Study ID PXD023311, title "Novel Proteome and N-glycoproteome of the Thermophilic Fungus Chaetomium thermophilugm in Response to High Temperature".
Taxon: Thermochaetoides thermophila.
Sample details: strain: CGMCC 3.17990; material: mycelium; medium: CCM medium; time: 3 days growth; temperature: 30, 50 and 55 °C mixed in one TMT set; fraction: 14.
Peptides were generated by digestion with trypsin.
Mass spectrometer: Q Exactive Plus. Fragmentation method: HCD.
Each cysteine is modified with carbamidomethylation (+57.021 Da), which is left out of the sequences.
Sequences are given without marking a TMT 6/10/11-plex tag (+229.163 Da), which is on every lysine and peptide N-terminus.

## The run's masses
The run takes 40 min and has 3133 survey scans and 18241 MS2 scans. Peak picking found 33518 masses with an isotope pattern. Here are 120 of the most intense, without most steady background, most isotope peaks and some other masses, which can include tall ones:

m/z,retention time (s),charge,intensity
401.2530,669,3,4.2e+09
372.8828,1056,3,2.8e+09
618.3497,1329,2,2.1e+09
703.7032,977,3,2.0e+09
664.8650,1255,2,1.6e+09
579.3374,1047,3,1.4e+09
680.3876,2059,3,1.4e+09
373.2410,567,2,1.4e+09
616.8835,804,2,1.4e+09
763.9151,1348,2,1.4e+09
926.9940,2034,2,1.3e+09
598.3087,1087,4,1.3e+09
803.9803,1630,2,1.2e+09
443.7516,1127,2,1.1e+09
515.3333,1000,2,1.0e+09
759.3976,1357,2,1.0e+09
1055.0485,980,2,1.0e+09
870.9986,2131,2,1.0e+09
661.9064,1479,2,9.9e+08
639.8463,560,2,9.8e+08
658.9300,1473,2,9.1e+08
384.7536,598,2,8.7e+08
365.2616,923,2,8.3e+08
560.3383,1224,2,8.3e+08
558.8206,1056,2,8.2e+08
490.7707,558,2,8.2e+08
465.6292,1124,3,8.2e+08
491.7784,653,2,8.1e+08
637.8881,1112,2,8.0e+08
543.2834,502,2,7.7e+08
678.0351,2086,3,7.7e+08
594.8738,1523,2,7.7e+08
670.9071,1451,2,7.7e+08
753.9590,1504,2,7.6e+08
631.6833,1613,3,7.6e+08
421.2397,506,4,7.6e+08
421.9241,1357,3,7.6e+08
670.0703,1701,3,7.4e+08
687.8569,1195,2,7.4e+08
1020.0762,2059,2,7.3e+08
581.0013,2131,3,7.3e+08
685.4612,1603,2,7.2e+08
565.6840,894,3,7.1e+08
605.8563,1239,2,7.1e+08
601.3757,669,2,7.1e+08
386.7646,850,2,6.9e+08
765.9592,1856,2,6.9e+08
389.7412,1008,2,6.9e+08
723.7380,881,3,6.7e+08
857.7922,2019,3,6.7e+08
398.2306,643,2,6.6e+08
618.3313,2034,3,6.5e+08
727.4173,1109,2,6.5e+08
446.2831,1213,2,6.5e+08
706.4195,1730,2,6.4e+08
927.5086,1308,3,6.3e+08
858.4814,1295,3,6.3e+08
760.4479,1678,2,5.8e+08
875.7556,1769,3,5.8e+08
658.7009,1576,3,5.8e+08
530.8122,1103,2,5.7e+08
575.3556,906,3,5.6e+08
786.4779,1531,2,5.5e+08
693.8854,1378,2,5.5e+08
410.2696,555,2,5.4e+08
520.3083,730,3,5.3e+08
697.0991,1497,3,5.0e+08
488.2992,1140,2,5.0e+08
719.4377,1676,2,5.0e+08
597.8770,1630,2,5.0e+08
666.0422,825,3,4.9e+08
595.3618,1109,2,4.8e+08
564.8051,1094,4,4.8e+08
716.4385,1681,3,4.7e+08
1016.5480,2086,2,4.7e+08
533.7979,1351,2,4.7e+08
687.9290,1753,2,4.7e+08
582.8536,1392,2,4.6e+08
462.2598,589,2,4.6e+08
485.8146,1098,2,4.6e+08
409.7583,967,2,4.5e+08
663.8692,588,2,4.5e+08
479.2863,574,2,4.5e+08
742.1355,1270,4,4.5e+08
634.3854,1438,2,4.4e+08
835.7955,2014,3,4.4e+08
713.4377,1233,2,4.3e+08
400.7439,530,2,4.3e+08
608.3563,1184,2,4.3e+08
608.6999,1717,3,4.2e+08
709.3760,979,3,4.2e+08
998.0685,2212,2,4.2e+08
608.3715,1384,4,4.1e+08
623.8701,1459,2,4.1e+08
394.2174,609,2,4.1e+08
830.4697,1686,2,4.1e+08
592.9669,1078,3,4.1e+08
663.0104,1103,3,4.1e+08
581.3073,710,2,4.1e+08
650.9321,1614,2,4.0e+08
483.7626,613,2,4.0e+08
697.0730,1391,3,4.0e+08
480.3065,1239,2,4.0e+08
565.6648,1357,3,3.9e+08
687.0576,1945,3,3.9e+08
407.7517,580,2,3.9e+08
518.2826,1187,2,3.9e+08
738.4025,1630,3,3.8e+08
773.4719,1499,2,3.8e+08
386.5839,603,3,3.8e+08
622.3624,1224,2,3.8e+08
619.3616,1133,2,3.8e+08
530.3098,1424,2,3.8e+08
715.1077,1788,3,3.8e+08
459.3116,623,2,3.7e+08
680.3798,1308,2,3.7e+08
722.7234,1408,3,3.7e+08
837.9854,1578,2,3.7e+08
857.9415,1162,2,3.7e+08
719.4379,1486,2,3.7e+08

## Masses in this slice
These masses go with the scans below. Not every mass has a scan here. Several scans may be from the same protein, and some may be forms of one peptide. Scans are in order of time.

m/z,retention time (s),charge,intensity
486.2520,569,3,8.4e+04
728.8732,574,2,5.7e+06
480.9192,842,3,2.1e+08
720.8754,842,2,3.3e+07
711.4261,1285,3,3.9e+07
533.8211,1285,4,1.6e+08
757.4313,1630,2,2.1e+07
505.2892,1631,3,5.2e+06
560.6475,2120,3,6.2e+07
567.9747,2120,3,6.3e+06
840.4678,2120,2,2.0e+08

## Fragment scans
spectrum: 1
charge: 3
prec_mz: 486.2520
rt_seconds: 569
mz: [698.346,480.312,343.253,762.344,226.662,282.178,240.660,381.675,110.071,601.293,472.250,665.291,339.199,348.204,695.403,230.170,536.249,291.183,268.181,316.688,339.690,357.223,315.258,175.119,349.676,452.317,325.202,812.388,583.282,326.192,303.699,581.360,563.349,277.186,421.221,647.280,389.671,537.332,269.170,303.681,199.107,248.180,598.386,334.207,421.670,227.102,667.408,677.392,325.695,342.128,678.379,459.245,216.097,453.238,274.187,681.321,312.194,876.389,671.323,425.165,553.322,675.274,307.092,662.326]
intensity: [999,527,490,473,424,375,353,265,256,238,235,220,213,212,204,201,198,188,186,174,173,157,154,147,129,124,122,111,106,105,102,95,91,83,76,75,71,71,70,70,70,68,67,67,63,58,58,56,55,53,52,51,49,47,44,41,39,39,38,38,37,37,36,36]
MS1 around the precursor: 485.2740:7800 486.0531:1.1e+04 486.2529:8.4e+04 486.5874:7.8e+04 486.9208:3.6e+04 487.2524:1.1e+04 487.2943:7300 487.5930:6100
Top hit: LHTNPEDM[Oxidation]VR (almost certain, 99%)
Source protein: Branched-chain-amino-acid aminotransferase (CTHT_0062930, G0SE93, Chaetomium thermophilum)
Fragment assignments: immonium H 110.071; y1 175.119; internal PE-CO 199.107; internal TN 216.097; internal PE 227.102; intact tag 230.170; b2++ 240.660; y2 274.187; b3-H2O++ 282.178; b3++ 291.183; a1 315.258; b4-H2O++ 339.199; b4-NH3++ 339.690; internal PED 342.128; b1 343.253; b4++ 348.204; y6-CH4SO++ 349.676; y3-CH4SO 357.223; y6++ 381.675; y3 421.221; a2 452.317; y4-CH4SO 472.250; b2 480.312; y4 536.249; b3-H2O 563.349; b3 581.360; b8-H2O++ 583.282; y5-CH4SO 601.293; y5-H2O 647.280; y5 665.291; a4 667.408; b4-H2O 677.392; b4-NH3 678.379; b4 695.403; y6-CH4SO 698.346; y6 762.344; y7-CH4SO 812.388; y7 876.389

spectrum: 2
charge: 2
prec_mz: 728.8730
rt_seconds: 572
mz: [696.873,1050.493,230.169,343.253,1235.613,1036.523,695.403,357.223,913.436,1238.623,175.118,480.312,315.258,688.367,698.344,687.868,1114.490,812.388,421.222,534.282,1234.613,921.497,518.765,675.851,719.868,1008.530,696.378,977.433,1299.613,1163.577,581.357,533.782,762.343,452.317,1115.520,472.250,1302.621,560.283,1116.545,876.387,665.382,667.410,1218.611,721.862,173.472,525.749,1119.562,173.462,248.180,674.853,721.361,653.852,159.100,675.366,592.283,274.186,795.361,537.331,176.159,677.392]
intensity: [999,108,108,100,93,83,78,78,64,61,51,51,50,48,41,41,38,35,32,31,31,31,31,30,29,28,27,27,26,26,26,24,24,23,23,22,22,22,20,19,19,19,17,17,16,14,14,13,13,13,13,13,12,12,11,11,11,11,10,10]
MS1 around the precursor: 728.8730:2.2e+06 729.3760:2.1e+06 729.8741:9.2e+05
Same neutral mass as scan 1, in a different charge state and at about the same time. Recurring here: scan 1's b2, b3, b4, y1, y2, y3, y6 and y7.
Top hit: LHTNPEDM[Oxidation]VR (almost certain, 99%)
Source protein: Branched-chain-amino-acid aminotransferase (CTHT_0062930, G0SE93, Chaetomium thermophilum)
Fragment assignments: y1 175.118; intact tag 230.169; y2 274.186; a1 315.258; b1 343.253; y3-CH4SO 357.223; y3 421.222; a2 452.317; y4-CH4SO 472.250; b2 480.312; b7++ 518.765; b3 581.357; b8++ 592.283; a4 667.410; b4-H2O 677.392; b4 695.403; parent-CH4SO++ 696.873; y6-CH4SO 698.344; parent-H2O++ 719.868; y6 762.343; y7-CH4SO 812.388; y7 876.387; y8-CH4SO 913.436; b6 921.497; y8 977.433; a7 1008.530; b7 1036.523; y9-CH4SO 1050.493; y9 1114.490; b8-CH4SO 1119.562

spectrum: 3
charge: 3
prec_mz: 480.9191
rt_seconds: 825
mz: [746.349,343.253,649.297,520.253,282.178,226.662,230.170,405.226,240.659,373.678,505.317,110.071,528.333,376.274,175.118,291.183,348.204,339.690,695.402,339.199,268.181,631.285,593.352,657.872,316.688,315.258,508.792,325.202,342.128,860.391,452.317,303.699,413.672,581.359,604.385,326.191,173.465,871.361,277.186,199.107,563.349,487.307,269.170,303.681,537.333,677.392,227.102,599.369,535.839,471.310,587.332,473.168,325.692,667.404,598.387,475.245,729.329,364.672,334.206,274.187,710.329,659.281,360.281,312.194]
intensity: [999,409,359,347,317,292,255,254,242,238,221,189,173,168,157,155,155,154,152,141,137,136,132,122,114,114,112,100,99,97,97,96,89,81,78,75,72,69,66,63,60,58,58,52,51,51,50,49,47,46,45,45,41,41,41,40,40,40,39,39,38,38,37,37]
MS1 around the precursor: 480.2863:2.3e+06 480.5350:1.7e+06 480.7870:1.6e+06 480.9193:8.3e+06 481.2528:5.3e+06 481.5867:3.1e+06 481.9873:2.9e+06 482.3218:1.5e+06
Compared with scan 2, this peptide measures about 16.00 Da lighter. Recurring here: scan 2's b1, b3, b4, y1 and y2. Moved by the same mass: that scan's y3 to 405.226, y6 to 746.349, y7 to 860.391.
Top hit: LHTNPEDMVR (almost certain, 99%)
Source protein: Branched-chain-amino-acid aminotransferase (CTHT_0062930, G0SE93, Chaetomium thermophilum)
Fragment assignments: immonium H 110.071; y1 175.118; internal PE-CO 199.107; internal PE 227.102; intact tag 230.170; b2++ 240.659; y2 274.187; b3-H2O++ 282.178; b3++ 291.183; a1 315.258; b4-H2O++ 339.199; b4-NH3++ 339.690; internal PED 342.128; b1 343.253; b4++ 348.204; y6-H2O++ 364.672; y6++ 373.678; y3 405.226; a2 452.317; internal PEDM 473.168; parent-NH3+++ 475.245; y4 520.253; b3-H2O 563.349; b3 581.359; y5-H2O 631.285; y5 649.297; a4 667.404; b4-H2O 677.392; b4 695.402; y6-NH3 729.329; y6 746.349; y7 860.391

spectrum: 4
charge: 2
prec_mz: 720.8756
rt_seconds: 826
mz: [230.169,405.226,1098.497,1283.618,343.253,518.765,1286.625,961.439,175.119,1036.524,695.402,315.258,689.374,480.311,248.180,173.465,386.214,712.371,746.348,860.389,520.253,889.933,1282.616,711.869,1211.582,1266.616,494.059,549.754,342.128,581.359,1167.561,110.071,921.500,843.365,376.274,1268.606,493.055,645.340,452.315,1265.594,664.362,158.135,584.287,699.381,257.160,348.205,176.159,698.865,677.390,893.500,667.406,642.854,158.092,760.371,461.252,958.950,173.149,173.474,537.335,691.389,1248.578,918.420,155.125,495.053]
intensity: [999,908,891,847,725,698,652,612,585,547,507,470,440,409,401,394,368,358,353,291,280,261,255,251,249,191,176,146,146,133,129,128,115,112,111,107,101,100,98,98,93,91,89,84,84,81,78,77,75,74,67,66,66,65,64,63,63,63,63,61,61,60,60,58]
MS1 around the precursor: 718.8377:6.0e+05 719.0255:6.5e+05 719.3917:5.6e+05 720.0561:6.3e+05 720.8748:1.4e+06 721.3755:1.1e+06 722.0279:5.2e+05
Same neutral mass as scan 3, in a different charge state and at about the same time. The peaks in common include that scan's b1, b3, b4, y1, y3, y4, y6 and y7.
Top hit: LHTNPEDMVR (almost certain, 99%)
Source protein: Branched-chain-amino-acid aminotransferase (CTHT_0062930, G0SE93, Chaetomium thermophilum)
Fragment assignments: immonium H 110.071; y1-NH3 158.092; y1 175.119; intact tag 230.169; y2-NH3 257.160; a1 315.258; internal PED 342.128; b1 343.253; y3 405.226; a2 452.315; b6++ 461.252; b2 480.311; b7++ 518.765; y4 520.253; y9++ 549.754; b3 581.359; b8++ 584.287; a4 667.406; b4-H2O 677.390; b4 695.402; parent-H2O++ 711.869; parent-H2O++ isotope 712.371; y6 746.348; y7-NH3 843.365; y7 860.389; a6 893.500; b6 921.500; y8 961.439; b7 1036.524; y9 1098.497; b8 1167.561

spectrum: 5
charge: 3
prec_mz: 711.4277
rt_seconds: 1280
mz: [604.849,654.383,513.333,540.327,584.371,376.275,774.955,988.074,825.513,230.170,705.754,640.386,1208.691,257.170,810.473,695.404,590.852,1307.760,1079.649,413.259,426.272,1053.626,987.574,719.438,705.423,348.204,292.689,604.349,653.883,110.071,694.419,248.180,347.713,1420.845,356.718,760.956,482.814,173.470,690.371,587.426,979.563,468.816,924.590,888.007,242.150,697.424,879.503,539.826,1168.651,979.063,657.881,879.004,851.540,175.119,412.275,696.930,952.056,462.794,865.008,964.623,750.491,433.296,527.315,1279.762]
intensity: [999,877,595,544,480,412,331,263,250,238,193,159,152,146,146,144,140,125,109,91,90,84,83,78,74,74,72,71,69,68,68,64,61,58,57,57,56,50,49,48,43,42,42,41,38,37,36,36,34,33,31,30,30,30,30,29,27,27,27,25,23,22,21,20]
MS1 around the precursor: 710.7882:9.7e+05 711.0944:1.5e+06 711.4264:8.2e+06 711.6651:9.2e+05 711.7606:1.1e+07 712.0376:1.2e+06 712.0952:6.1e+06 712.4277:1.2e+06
Top hit: KYTIDEVIQAHK (almost certain, 99%)
Source protein: Branched-chain-amino-acid aminotransferase (CTHT_0062930, G0SE93, Chaetomium thermophilum)
Fragment assignments: immonium H 110.071; intact tag 230.170; internal IQ 242.150; y2++ 257.170; y3++ 292.689; y4-NH3++ 348.204; y4++ 356.718; y1 376.275; y5++ 413.259; b3++ 426.272; y6++ 462.794; b4++ 482.814; y2 513.333; y7++ 527.315; b5++ 540.327; y3 584.371; b1 587.426; b6++ 604.849; b7++ 654.383; y4-H2O 694.419; y4-NH3 695.404; parent-H2O+++ 705.423; parent-NH3+++ 705.754; b2 750.491; b9++ 774.955; b10++ 810.473; y5 825.513; b3 851.540; b11++ 879.004; b11++ isotope 879.503; y6 924.590; b4 964.623; y7 1053.626; b5 1079.649; y8 1168.651; b6 1208.691; a7 1279.762; b7 1307.760; b8 1420.845

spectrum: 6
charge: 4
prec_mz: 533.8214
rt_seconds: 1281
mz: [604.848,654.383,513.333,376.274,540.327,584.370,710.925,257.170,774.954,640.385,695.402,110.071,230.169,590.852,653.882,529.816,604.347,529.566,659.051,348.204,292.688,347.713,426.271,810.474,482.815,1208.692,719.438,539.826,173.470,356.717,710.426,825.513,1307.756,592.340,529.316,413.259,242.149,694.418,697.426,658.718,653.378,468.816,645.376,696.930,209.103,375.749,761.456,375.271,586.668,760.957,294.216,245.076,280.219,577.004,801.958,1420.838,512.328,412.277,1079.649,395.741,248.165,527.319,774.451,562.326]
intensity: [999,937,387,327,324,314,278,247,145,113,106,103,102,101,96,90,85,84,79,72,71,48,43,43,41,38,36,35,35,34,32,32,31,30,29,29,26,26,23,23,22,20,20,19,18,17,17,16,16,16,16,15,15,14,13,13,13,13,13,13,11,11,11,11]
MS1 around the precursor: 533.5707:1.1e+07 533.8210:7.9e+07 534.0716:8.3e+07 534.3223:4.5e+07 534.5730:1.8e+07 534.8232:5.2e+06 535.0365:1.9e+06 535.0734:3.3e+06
The same neutral mass as scan 5, at another charge and at about the same time. The peaks in common include scan 5's y2, y2++, y3, y3++, y4++, y5, y5++ and y7++.
Top hit: KYTIDEVIQAHK (almost certain, 99%)
Source protein: Branched-chain-amino-acid aminotransferase (CTHT_0062930, G0SE93, Chaetomium thermophilum)
Fragment assignments: immonium H 110.071; internal AH 209.103; intact tag 230.169; internal IQ 242.149; internal DE 245.076; y2++ 257.170; y3++ 292.688; b1++ 294.216; y4-NH3++ 348.204; y4++ 356.717; b2++ 375.749; y1 376.274; y5++ 413.259; b3++ 426.271; b4++ 482.815; y2 513.333; y7++ 527.319; parent-H2O++++ 529.316; parent-NH3++++ 529.566; parent-NH3++++ isotope 529.816; b5++ 540.327; y3 584.370; b6++ 604.848; b7-H2O++ 645.376; b7++ 654.383; y4-H2O 694.418; y4-NH3 695.402; b8++ 710.925; b9++ 774.954; b10-NH3++ 801.958; b10++ 810.474; y5 825.513; b5 1079.649; b6 1208.692; b7 1307.756; b8 1420.838

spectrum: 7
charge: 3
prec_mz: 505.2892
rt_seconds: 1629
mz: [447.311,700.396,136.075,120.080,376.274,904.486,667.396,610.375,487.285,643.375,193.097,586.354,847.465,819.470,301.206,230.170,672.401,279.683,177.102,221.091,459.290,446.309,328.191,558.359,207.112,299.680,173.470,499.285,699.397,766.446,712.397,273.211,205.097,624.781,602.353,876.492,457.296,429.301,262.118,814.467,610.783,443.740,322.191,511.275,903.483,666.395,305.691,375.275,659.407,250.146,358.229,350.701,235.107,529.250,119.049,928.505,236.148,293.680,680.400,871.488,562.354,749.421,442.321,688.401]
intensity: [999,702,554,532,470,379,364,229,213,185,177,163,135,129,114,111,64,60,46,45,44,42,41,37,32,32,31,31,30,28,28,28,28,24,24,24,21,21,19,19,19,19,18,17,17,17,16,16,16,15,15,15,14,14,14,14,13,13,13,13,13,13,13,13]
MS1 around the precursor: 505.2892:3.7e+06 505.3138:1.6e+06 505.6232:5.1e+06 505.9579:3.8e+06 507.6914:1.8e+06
Top hit: AWVGGFGYAK (almost certain, 99%)
Source protein: Branched-chain-amino-acid aminotransferase (CTHT_0062930, G0SE93, Chaetomium thermophilum)
Fragment assignments: immonium F 120.080; immonium Y 136.075; internal GF-CO 177.102; internal GY-CO 193.097; internal GF 205.097; internal YA-CO 207.112; internal GY 221.091; intact tag 230.170; internal YA 235.107; internal GGF 262.118; a1 273.211; b1 301.206; y3++ 305.691; y1 376.274; y2-H2O 429.301; y2 447.311; a2 459.290; b2 487.285; parent-H2O+++ 499.285; a3 558.359; b3 586.354; y3 610.375; b4 643.375; y4 667.396; a5 672.401; b5 700.396; y5 814.467; a6 819.470; b6 847.465; y6 871.488; a7 876.492; b7 904.486; y7 928.505

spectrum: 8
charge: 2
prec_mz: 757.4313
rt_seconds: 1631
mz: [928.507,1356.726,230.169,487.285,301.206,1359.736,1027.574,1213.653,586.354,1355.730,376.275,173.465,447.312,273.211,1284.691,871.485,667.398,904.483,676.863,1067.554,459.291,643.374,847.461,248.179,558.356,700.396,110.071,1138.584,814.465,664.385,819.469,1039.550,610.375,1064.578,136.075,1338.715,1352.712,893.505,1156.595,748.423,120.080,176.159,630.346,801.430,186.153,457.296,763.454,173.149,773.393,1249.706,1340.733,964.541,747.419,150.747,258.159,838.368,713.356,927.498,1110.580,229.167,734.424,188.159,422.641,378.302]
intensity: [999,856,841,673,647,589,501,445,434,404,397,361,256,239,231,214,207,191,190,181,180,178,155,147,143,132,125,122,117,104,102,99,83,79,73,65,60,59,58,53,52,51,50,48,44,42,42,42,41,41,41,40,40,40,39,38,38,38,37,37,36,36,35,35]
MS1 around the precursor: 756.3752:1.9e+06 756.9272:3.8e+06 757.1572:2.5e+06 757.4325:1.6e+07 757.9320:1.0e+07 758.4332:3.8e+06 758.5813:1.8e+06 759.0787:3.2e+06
Same neutral mass as scan 7, at another charge and at about the same time. The peaks in common include that scan's b7, y1, y2, y3, y4, y5, y6 and y7.
Top hit: AWVGGFGYAK (almost certain, 99%)
Source protein: Branched-chain-amino-acid aminotransferase (CTHT_0062930, G0SE93, Chaetomium thermophilum)
Fragment assignments: immonium F 120.080; immonium Y 136.075; intact tag 230.169; a1 273.211; b1 301.206; y1 376.275; y2 447.312; a2 459.291; b2 487.285; a3 558.356; b3 586.354; y3 610.375; b4 643.374; y4 667.398; b5 700.396; parent-H2O++ 748.423; y5 814.465; a6 819.469; b6 847.461; y6 871.485; b7 904.483; y7 928.507; y8 1027.574; a8 1039.550; b8 1067.554; b9 1138.584; y9 1213.653

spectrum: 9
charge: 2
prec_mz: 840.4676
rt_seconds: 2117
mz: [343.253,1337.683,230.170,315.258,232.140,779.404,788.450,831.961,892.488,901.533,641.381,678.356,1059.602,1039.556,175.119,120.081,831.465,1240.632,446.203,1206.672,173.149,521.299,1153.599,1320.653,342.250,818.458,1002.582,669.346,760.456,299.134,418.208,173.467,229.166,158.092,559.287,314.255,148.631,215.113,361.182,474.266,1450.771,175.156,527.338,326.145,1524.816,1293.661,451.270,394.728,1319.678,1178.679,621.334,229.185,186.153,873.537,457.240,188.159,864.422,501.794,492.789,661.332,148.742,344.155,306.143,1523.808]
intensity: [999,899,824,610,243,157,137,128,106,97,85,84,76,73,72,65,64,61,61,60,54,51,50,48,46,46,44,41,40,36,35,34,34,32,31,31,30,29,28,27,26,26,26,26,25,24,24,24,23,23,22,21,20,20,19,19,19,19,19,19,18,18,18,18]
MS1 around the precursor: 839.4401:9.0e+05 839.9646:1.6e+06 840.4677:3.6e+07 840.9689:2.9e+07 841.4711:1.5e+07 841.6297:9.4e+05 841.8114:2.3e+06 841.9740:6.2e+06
Top hit: LPSNFITGFLEGR (almost certain, 99%)
Source protein: NADH-ubiquinone oxidoreductase B14 subunit-like protein (CTHT_0023140, G0S4Q3, Chaetomium thermophilum)
Fragment assignments: immonium F 120.081; y1-NH3 158.092; y1 175.119; y2-NH3 215.113; intact tag 230.170; y2 232.140; internal PSN 299.134; internal TGF 306.143; a1 315.258; b1 343.253; y3-NH3 344.155; y3 361.182; internal PSNF 446.203; y4-NH3 457.240; y4 474.266; b3 527.338; internal PSNFI 559.287; y5 621.334; b4 641.381; y6-NH3 661.332; y12++ 669.346; y6 678.356; a5 760.456; y7 779.404; b5 788.450; parent-H2O++ 831.465; parent-NH3++ 831.961; a6 873.537; y8 892.488; b6 901.533; b7 1002.582; y9 1039.556; b8 1059.602; y10 1153.599; a9 1178.679; b9 1206.672; y11 1240.632; y12-H2O 1319.678; y12-NH3 1320.653; y12 1337.683

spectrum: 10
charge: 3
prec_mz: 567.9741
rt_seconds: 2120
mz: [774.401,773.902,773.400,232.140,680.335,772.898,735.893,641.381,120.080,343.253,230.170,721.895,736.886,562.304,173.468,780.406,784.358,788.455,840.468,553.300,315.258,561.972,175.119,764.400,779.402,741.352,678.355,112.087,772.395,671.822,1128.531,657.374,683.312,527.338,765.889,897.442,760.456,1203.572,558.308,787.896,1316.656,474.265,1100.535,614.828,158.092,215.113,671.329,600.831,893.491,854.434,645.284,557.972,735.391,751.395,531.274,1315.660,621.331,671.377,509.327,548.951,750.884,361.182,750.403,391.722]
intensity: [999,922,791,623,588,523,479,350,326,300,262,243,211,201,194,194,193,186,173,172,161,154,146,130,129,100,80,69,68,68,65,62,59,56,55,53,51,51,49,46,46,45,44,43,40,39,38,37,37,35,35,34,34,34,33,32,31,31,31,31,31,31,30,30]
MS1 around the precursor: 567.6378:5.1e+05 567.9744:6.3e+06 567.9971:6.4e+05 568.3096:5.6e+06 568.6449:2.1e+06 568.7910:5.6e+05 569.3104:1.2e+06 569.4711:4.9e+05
Top hit: no confident match

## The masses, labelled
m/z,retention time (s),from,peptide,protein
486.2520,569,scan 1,LHTNPEDM[Oxidation]VR,Branched-chain-amino-acid aminotransferase (G0SE93)
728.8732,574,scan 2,LHTNPEDM[Oxidation]VR,Branched-chain-amino-acid aminotransferase (G0SE93)
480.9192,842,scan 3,LHTNPEDMVR,Branched-chain-amino-acid aminotransferase (G0SE93)
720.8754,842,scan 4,LHTNPEDMVR,Branched-chain-amino-acid aminotransferase (G0SE93)
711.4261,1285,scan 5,KYTIDEVIQAHK,Branched-chain-amino-acid aminotransferase (G0SE93)
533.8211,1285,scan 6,KYTIDEVIQAHK,Branched-chain-amino-acid aminotransferase (G0SE93)
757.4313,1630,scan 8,AWVGGFGYAK,Branched-chain-amino-acid aminotransferase (G0SE93)
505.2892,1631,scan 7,AWVGGFGYAK,Branched-chain-amino-acid aminotransferase (G0SE93)
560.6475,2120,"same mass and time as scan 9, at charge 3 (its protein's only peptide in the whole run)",LPSNFITGFLEGR,NADH-ubiquinone oxidoreductase B14 subunit-like protein (G0S4Q3) (rests on one peptide)
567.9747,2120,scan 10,unassigned,-
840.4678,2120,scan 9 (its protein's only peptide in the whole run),LPSNFITGFLEGR,NADH-ubiquinone oxidoreductase B14 subunit-like protein (G0S4Q3) (rests on one peptide)

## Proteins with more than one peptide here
- Scans 1, 2, 3, 4, 5, 6, 7 and 8: 3 peptides of Branched-chain-amino-acid aminotransferase (CTHT_0062930, G0SE93, Chaetomium thermophilum). These scans cover residues 225-244 and 335-346 of its 415 residues.